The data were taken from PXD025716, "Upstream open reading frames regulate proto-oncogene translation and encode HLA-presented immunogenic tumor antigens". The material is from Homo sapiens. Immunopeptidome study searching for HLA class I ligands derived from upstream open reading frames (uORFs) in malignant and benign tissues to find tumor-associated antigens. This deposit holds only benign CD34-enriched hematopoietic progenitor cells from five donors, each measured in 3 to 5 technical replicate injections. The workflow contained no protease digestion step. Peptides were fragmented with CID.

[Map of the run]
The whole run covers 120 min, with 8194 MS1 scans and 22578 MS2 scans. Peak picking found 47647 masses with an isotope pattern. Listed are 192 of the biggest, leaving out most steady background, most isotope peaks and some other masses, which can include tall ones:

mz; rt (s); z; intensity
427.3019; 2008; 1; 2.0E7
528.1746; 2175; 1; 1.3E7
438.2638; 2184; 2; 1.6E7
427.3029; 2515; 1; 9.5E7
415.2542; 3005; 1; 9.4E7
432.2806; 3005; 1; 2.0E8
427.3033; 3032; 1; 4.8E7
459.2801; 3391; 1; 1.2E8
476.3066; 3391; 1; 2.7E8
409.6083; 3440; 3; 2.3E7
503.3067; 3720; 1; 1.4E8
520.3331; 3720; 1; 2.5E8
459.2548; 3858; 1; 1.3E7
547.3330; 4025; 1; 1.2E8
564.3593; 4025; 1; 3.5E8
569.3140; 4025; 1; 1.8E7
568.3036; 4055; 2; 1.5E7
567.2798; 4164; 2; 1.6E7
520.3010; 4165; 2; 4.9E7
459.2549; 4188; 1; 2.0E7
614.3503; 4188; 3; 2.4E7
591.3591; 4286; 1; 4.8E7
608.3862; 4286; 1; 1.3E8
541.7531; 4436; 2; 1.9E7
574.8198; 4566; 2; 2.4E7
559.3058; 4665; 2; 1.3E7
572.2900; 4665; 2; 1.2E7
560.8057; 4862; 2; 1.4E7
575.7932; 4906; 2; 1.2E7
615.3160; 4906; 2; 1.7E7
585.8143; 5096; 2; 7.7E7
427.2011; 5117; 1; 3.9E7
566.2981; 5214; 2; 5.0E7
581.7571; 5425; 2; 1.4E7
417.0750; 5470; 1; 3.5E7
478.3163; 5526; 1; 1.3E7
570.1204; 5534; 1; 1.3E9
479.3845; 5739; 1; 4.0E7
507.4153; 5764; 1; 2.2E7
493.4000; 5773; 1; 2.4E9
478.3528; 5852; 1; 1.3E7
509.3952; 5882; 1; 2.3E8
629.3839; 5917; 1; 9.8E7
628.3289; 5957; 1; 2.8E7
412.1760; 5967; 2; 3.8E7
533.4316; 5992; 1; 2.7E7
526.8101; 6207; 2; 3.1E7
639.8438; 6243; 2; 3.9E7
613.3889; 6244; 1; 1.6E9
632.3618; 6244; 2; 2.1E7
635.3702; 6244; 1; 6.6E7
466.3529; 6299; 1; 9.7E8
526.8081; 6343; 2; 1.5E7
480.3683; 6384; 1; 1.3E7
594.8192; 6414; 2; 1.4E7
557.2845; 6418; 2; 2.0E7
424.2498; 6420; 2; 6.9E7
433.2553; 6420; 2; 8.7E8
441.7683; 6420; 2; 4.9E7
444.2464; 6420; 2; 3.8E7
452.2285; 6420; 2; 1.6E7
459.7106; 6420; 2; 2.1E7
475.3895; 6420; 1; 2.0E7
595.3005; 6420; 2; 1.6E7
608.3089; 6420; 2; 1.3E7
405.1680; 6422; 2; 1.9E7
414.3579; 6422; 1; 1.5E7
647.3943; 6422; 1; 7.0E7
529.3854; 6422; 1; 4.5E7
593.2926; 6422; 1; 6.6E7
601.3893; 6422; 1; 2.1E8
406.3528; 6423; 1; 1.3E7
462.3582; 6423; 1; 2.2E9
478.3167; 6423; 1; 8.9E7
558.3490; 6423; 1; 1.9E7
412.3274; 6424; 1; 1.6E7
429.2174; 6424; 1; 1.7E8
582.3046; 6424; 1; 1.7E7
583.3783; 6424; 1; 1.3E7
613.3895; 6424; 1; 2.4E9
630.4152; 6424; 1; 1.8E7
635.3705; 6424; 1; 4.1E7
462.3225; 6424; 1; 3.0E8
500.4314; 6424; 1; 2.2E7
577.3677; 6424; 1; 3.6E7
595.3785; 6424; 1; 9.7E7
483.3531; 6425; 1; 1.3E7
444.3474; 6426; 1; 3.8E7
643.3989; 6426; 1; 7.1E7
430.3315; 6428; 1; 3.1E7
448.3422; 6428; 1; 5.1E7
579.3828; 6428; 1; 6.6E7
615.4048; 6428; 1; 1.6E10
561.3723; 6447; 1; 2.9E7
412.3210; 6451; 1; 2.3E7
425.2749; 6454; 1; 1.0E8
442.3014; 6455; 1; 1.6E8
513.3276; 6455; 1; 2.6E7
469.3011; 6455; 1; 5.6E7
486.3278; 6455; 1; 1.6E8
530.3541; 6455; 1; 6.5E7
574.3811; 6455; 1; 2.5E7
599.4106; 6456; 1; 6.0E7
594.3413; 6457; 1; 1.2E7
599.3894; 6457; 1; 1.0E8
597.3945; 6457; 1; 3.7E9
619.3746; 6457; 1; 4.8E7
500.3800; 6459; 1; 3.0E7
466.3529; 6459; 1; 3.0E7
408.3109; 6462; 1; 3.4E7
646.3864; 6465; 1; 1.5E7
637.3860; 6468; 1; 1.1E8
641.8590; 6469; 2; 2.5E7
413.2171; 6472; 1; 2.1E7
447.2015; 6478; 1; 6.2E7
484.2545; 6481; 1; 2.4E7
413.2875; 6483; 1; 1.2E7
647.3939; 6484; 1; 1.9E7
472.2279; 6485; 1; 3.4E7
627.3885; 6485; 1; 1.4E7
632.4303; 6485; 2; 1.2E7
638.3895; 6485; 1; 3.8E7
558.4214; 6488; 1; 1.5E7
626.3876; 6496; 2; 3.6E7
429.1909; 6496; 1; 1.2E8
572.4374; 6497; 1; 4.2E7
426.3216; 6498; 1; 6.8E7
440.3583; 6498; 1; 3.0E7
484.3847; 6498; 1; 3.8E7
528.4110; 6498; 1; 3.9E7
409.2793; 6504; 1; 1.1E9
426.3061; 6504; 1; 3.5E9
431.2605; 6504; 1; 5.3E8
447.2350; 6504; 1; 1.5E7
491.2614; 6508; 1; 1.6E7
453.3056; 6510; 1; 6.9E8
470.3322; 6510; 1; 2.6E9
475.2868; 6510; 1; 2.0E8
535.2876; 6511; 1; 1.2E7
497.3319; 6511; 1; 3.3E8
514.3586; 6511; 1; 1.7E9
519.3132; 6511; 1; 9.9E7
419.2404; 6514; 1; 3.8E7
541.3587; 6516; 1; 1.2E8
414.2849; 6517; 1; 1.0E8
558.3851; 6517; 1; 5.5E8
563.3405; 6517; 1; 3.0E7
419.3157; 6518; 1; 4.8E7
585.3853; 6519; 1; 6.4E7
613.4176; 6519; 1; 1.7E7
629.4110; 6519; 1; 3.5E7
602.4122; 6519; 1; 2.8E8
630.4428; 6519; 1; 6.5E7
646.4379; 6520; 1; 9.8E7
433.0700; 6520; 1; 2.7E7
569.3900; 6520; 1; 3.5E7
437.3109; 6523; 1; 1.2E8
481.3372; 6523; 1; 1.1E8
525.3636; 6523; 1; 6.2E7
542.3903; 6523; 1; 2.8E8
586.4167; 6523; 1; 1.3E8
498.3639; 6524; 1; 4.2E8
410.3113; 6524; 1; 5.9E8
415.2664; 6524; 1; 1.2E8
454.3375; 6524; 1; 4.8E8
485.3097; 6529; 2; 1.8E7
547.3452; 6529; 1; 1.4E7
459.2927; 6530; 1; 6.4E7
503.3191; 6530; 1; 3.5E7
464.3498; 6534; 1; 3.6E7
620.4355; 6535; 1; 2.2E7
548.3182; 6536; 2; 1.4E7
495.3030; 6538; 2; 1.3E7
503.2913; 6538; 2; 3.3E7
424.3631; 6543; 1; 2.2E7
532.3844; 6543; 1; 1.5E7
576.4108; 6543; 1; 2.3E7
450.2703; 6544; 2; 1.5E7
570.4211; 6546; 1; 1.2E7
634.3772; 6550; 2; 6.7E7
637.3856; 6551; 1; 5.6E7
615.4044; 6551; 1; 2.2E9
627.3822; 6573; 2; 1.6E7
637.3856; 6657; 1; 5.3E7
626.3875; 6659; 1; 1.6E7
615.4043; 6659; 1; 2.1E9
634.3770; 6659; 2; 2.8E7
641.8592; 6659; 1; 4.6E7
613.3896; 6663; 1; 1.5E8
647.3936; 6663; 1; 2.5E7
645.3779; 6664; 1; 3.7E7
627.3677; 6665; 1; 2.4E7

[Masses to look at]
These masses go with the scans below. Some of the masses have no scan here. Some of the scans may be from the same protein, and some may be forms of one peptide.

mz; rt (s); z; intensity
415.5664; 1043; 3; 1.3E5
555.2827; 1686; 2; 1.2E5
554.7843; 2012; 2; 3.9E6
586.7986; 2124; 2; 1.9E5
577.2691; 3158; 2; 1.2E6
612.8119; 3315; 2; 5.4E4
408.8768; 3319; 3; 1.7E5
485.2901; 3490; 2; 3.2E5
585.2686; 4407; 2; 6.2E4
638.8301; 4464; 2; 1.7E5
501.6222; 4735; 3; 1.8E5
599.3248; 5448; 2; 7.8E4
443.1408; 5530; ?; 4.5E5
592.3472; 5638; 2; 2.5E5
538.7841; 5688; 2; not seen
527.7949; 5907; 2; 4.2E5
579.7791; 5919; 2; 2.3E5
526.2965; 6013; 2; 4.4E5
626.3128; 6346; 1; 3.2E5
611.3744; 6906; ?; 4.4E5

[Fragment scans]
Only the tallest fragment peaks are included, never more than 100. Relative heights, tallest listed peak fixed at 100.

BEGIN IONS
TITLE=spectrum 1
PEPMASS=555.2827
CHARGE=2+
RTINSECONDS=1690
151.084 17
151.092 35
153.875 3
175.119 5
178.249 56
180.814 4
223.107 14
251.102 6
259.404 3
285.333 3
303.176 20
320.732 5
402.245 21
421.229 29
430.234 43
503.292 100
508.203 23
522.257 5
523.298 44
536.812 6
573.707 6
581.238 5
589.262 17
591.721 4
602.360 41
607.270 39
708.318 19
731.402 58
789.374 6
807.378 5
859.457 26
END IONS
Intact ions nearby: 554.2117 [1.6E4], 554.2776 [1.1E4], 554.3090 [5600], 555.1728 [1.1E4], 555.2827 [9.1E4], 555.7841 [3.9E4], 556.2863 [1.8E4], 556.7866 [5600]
Candidates, best first:
1. SYQEVTVQR [secure]
From: Protein zer-1 homolog (ZER1, Q7Z7L7)
Identified fragments:
175.119 y1
223.107 a2
251.102 b2
303.176 y2
402.245 y3
421.229 y7-H2O^2+
430.234 y7^2+
503.292 y4
508.203 b4
589.262 b5-H2O
602.360 y5
607.270 b5
708.318 b6
731.402 y6
789.374 b7-H2O
807.378 b7
859.457 y7

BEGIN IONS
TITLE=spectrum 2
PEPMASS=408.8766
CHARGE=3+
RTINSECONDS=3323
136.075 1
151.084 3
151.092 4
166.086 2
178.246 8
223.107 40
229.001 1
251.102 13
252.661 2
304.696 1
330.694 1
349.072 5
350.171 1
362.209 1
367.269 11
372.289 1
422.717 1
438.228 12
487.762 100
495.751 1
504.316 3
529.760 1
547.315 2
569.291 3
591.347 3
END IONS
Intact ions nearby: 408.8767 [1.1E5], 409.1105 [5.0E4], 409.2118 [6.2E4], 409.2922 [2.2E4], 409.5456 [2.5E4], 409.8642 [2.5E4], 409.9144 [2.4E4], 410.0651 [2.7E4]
Candidates, best first:
1. SYVWRTYHL [probable]
From: U11/U12 small nuclear ribonucleoprotein 25 kDa protein (SNRNP25, Q9BV90)
Identified fragments:
136.075 immonium Y
223.107 a2
251.102 b2
350.171 b3
438.228 y6^2+
487.762 y7^2+
569.291 y8^2+

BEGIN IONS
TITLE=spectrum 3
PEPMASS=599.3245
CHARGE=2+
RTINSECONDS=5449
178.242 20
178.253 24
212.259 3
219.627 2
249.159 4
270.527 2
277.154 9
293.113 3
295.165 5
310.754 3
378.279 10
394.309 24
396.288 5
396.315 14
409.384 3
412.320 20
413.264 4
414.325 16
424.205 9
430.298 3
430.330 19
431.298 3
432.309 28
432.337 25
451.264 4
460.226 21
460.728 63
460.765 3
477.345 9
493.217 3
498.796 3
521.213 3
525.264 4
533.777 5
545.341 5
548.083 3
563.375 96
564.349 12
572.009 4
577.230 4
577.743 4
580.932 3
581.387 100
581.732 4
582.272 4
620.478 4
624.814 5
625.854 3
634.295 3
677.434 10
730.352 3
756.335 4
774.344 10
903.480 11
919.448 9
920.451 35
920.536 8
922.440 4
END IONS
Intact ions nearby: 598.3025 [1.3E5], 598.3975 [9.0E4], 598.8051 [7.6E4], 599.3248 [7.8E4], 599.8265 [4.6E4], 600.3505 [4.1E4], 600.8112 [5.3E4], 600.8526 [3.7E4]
Candidates, best first:
1. NYGWIIRYL [probable]
From: Cytochrome b (MT-CYB, P00156)
Identified fragments:
277.154 y2-H2O
295.165 y2
451.264 y3
460.765 y7^2+
493.217 a4
521.213 b4
525.264 b8-NH3^2+
533.777 b8^2+
564.349 y4
634.295 b5
677.434 y5
730.352 b6-NH3
903.480 b7
920.536 y7

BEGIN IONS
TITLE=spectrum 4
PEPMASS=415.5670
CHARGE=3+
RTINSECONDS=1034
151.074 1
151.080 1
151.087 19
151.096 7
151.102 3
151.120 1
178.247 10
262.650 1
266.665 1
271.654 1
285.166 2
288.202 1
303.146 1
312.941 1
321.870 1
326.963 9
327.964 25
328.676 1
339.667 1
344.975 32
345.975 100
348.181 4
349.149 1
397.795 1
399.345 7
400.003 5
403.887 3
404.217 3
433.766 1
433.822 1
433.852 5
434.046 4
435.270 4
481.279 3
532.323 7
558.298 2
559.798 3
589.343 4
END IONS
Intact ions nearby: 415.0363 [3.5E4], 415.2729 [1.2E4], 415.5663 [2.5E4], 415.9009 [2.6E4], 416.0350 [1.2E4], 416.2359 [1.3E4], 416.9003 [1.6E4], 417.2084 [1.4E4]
Candidates, best first:
1. RQKENGPFLR [probable]
From: Prominin-1 (PROM1, O43490)
Identified fragments:
262.650 b4-H2O^2+
266.665 y4^2+
271.654 b4^2+
285.166 b2
288.202 y2
328.676 b5^2+
348.181 b6-H2O^2+
435.270 y3
532.323 y4
589.343 y5

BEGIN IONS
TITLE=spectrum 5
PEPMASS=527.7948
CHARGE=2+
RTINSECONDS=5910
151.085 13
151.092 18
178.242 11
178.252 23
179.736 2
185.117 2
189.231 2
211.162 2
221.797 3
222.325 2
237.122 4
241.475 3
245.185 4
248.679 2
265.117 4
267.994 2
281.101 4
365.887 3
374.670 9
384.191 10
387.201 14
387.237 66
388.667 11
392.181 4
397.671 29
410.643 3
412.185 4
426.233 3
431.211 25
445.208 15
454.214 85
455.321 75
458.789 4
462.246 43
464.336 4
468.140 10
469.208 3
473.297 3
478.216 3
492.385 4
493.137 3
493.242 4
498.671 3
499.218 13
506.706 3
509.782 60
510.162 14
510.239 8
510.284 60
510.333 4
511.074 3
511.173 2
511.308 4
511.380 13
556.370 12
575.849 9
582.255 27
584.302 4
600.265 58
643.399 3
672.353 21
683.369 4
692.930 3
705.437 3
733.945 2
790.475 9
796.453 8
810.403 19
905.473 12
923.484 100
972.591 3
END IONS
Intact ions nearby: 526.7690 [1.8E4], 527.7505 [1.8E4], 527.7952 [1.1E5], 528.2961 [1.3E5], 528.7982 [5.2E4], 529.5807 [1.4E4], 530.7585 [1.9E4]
Candidates, best first:
1. TYFSTPLLL [secure]
From: Malate dehydrogenase, mitochondrial (MDH2, P40926)
Identified fragments:
237.122 a2
245.185 y2
265.117 b2
384.191 a3
412.185 b3
455.321 y4
499.218 b4
556.370 y5
582.255 b5-H2O
600.265 b5
643.399 y6
790.475 y7
810.403 b7
905.473 b8-H2O
923.484 b8

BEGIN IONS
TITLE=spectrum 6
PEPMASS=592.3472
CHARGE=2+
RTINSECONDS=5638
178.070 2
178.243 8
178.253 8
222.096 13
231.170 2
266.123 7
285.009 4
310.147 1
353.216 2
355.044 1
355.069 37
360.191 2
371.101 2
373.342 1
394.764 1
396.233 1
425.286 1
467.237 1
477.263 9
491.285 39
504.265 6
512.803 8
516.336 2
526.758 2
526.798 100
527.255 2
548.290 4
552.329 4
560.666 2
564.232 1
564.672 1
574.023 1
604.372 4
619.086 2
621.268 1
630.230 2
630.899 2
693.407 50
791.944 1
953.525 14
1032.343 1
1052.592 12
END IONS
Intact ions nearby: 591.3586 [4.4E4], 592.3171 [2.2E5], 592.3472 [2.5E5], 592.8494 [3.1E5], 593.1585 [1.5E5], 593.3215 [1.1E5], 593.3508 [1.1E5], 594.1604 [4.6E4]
Candidates, best first:
1. RYFILPYVI [secure]
From: Dol-P-Glc:Glc(2)Man(9)GlcNAc(2)-PP-Dol alpha-1,2-glucosyltransferase (ALG10, Q5BKT4) (or a close relative)
Identified fragments:
231.170 y2
360.191 int PYV
467.237 b3
477.263 b7^2+
491.285 y4
526.798 b8^2+
604.372 y5
693.407 b5
953.525 b7
1052.592 b8

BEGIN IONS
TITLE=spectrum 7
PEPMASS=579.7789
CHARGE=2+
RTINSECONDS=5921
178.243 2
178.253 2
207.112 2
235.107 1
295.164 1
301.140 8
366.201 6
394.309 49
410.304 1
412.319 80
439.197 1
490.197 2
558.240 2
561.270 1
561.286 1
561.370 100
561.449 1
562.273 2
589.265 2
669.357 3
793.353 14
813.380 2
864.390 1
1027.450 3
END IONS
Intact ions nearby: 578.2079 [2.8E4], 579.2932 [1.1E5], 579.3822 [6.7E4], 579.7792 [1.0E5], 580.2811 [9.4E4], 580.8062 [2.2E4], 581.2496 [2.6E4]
Candidates, best first:
1. YYYVGFAYL [probable]
From: Eukaryotic translation initiation factor 3 subunit L (EIF3L, Q9Y262)
Identified fragments:
295.164 y2
366.201 y3
490.197 b3
561.270 a4
589.265 b4
669.357 y6
793.353 b6
864.390 b7
1027.450 b8

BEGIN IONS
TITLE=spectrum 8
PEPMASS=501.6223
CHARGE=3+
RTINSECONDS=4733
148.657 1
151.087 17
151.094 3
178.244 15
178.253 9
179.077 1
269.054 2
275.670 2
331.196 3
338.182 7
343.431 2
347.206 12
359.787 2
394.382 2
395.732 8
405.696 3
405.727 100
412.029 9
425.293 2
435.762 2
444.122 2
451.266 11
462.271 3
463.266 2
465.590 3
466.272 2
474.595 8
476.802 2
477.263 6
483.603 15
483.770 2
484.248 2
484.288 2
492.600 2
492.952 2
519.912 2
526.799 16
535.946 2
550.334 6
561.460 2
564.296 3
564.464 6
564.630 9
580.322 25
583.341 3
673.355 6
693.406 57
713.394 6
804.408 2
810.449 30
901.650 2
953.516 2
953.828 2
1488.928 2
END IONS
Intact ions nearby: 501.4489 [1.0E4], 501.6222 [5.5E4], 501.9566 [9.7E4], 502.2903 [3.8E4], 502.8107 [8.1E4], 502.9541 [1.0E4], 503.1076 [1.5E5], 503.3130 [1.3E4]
Against scan 6, this peptide measures about 319.17 Da heavier. Recurring here: that scan's b5, b7, b7^2+ and b8^2+. Moved by the same mass: that scan's y2 to 550.334 (y4 here), y4 to 810.449 (y6 here).
Candidates, best first:
1. RYFILPYVIYR [secure]
From: Dol-P-Glc:Glc(2)Man(9)GlcNAc(2)-PP-Dol alpha-1,2-glucosyltransferase (ALG10, Q5BKT4) (or a close relative)
Identified fragments:
275.670 y4^2+
338.182 y2
347.206 b5^2+
395.732 b6^2+
405.727 y6^2+
451.266 y3
462.271 y7^2+
477.263 b7^2+
526.799 b8^2+
550.334 y4
580.322 b4
583.341 b9^2+
693.406 b5
713.394 y5
810.449 y6
953.516 b7

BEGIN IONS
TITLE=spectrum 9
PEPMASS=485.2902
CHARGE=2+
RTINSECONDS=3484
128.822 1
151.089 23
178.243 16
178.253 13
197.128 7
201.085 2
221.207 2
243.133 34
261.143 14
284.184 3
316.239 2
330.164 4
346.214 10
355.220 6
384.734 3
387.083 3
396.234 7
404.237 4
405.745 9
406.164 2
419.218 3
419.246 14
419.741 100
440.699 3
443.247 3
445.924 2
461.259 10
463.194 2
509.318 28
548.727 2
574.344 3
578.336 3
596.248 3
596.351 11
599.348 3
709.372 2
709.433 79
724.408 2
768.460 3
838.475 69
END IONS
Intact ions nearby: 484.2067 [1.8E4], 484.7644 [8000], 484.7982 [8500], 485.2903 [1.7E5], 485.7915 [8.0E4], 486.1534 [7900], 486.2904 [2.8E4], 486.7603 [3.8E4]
Candidates, best first:
1. RPAAISIEI [secure]
From: Serine/threonine-protein kinase 38 (STK38, Q15208)
Identified fragments:
243.133 y2-H2O
261.143 y2
330.164 int SIE
346.214 b7-H2O^2+
355.220 b7^2+
396.234 b4
419.741 b8^2+
443.247 y4-H2O
461.259 y4
509.318 b5
574.344 y5
578.336 b6-H2O
596.351 b6
709.433 b7
838.475 b8

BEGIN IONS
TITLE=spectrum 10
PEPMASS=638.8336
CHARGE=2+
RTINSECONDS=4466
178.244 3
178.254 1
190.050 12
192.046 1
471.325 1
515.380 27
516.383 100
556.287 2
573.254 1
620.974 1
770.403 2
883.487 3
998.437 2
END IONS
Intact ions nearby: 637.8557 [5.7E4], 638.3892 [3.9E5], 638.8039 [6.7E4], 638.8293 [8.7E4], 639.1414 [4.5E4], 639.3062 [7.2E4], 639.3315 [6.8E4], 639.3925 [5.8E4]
Candidates, best first:
1. VPIVDVM(ox)INDF-(amid) [uncertain]
From: Collagen alpha-1(XI) chain (COL11A1, P12107), if the peptide is right
Identified fragments:
770.403 b7
883.487 b8

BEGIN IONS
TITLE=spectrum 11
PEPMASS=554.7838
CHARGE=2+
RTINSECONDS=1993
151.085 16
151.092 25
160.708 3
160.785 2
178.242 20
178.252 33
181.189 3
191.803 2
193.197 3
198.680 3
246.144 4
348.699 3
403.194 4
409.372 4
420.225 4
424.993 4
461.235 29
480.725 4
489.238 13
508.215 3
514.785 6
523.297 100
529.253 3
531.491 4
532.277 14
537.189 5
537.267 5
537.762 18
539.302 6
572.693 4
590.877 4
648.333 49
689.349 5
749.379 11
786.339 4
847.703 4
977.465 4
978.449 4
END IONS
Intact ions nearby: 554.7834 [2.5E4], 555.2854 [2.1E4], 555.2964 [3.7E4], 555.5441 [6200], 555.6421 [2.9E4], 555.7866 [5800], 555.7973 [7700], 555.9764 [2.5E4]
Candidates, best first:
1. KYQEVTNNL [secure]
From: Caprin-1 (CAPRIN1, Q14444)
Identified fragments:
246.144 y2
403.194 b3-NH3
420.225 b3
461.235 y4
480.725 b8-NH3^2+
489.238 b8^2+
648.333 b5
689.349 y6
749.379 b6
977.465 b8

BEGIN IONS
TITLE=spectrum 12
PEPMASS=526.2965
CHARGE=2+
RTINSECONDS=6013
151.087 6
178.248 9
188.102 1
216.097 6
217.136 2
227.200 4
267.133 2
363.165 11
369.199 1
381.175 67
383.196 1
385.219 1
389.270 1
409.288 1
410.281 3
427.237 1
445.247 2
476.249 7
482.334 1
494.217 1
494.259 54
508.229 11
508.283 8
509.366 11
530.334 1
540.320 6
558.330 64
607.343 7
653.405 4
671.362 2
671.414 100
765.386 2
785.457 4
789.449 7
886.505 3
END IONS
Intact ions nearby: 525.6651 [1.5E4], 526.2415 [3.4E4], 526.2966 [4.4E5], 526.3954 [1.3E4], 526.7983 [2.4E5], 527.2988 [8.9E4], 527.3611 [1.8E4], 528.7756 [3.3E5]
Candidates, best first:
1. LMSLIINTF [secure]
From: Heat shock protein HSP 90-alpha (HSP90AA1, P07900) (or a close relative)
Identified fragments:
188.102 int NT-CO
216.097 int NT
217.136 a2
267.133 y2
363.165 y3-H2O
381.175 y3
427.237 b4-H2O
445.247 b4
476.249 y4-H2O
494.259 y4
530.334 a5
540.320 b5-H2O
558.330 b5
607.343 y5
653.405 b6-H2O
671.414 b6
785.457 b7
789.449 y7-H2O
886.505 b8

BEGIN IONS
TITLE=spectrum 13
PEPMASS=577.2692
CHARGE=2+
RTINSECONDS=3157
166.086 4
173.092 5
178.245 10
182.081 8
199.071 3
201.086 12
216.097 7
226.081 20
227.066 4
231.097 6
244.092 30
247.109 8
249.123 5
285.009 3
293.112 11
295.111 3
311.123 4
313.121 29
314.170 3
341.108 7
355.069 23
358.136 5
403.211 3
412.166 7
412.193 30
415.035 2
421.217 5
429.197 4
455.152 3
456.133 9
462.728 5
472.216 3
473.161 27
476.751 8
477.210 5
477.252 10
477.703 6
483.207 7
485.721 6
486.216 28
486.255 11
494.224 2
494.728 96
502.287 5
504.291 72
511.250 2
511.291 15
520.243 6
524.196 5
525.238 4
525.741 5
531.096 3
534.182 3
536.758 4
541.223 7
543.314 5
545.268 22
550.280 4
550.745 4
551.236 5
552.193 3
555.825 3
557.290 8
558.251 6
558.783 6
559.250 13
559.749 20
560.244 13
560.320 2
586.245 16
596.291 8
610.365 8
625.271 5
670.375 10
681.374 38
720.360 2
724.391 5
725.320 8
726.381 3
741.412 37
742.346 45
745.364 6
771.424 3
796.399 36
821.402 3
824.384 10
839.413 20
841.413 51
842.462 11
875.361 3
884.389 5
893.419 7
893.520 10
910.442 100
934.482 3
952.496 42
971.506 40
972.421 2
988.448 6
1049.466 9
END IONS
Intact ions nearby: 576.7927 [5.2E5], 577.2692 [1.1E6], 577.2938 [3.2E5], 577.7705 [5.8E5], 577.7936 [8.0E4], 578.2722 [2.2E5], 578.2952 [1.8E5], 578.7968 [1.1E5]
Candidates, best first:
1. NENDIRVM(ox)F [secure]
From: CUGBP Elav-like family member 2 (CELF2, O95319)
Identified fragments:
166.086 y1
216.097 a2
226.081 b2-H2O
227.066 b2-NH3
244.092 b2
247.109 int VM(ox)
249.123 y2-CH4SO
295.111 y2-H2O
313.121 y2
341.108 b3-NH3
358.136 b3
403.211 int RVM(ox)
412.193 y3
455.152 b4-H2O
456.133 b4-NH3
473.161 b4
485.721 b8-H2O^2+
486.216 b8-NH3^2+
494.728 b8^2+
504.291 y4-CH4SO
520.243 y8^2+
545.268 p-CH4SO^2+
550.280 y4-H2O
558.251 a5
586.245 b5
681.374 y5
725.320 b6-NH3
742.346 b6
796.399 y6
824.384 b7-NH3
841.413 b7
893.419 y7-NH3
910.442 y7
988.448 b8
Probably co-isolated: AEIDKLATEY [z=2] - y1 182.081, b2 201.086, y2 311.123, b3 314.170, b4 429.197, y4 483.207, b5 557.290, y5 596.291, b6 670.375, b7 741.412, y7 839.413, b8 842.462, y8 952.496, b9 971.506

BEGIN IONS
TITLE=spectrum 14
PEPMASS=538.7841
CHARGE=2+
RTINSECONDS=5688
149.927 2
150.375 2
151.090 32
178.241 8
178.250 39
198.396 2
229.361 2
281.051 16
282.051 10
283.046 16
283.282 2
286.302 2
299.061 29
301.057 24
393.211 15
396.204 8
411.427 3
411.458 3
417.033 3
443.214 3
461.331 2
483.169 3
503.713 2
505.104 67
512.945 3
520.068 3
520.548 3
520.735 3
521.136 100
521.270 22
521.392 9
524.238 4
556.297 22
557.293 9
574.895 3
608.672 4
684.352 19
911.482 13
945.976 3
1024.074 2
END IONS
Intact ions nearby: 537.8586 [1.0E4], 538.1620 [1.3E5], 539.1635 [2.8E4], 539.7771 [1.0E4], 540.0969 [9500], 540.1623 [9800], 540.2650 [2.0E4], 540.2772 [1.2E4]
Candidates, best first:
1. AEELLQNLF [secure]
From: DENN domain-containing protein 1C (DENND1C, Q8IV53)
Identified fragments:
393.211 y3
443.214 b4
521.270 y4
556.297 b5
684.352 b6
911.482 b8

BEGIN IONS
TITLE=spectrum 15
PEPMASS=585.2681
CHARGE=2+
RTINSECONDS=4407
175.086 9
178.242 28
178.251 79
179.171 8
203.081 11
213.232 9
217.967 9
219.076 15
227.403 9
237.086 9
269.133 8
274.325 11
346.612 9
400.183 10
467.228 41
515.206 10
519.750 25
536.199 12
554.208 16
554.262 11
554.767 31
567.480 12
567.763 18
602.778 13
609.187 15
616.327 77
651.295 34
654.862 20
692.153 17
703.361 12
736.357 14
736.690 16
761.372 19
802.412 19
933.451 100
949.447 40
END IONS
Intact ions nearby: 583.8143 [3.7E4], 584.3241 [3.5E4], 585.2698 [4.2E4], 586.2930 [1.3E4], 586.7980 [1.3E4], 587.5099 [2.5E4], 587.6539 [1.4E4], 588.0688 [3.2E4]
Candidates, best first: no reliable match

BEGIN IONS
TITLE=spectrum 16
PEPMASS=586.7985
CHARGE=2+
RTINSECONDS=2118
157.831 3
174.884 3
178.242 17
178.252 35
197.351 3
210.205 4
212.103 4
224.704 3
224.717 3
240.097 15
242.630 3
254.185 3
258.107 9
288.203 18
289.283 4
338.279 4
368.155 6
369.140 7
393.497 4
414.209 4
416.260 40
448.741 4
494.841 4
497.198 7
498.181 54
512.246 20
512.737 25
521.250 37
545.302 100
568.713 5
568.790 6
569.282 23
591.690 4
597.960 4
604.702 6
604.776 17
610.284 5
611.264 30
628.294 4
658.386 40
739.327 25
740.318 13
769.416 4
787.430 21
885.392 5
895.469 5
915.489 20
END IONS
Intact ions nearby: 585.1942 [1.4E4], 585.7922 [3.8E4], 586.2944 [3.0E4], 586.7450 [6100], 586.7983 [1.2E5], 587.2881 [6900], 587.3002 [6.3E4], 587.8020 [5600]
Candidates, best first:
1. QEQEIEQRL [secure]
From: Transcriptional repressor p66-beta (GATAD2B, Q8WXI9) (or a close relative)
Identified fragments:
240.097 b2-H2O
258.107 b2
288.203 y2
368.155 b3-H2O
369.140 b3-NH3
414.209 int EQR
416.260 y3
497.198 b4-H2O
498.181 b4-NH3
512.246 b8-H2O^2+
512.737 b8-NH3^2+
521.250 b8^2+
545.302 y4
610.284 b5-H2O
611.264 b5-NH3
628.294 b5
658.386 y5
739.327 b6-H2O
769.416 y6-H2O
787.430 y6
885.392 b7
915.489 y7

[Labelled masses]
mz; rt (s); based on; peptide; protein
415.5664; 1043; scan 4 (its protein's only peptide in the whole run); RQKENGPFLR; PROM1 (rests on one peptide)
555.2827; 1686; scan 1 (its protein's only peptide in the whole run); SYQEVTVQR; ZER1 (rests on one peptide)
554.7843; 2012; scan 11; KYQEVTNNL; CAPRIN1
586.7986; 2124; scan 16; QEQEIEQRL; GATAD2B (or a close relative)
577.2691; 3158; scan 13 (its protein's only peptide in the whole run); NENDIRVM(ox)F; CELF2 (rests on one peptide)
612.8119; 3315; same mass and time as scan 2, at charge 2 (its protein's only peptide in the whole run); SYVWRTYHL; SNRNP25 (rests on one peptide)
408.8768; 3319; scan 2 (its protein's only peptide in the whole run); SYVWRTYHL; SNRNP25 (rests on one peptide)
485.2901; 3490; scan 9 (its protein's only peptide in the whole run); RPAAISIEI; STK38 (rests on one peptide)
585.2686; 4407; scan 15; unknown; -
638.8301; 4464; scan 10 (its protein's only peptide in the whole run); VPIVDVM(ox)INDF-(amid) (uncertain); COL11A1, if the peptide is right (rests on one peptide)
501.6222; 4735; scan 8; RYFILPYVIYR; ALG10 (or a close relative)
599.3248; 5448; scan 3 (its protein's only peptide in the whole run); NYGWIIRYL; MT-CYB (rests on one peptide)
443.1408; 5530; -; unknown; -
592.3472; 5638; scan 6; RYFILPYVI; ALG10 (or a close relative)
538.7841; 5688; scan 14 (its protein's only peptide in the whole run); AEELLQNLF; DENND1C (rests on one peptide)
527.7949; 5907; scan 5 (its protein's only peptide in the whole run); TYFSTPLLL; MDH2 (rests on one peptide)
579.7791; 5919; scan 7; YYYVGFAYL; EIF3L
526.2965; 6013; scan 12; LMSLIINTF; HSP90AA1 (or a close relative)
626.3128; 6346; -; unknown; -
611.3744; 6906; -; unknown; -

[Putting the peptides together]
- Scans 6 and 8: 2 peptides of Dol-P-Glc:Glc(2)Man(9)GlcNAc(2)-PP-Dol alpha-1,2-glucosyltransferase (ALG10, Q5BKT4). These scans cover residues 416-426 of its 473 residues. Each could also come from a close relative.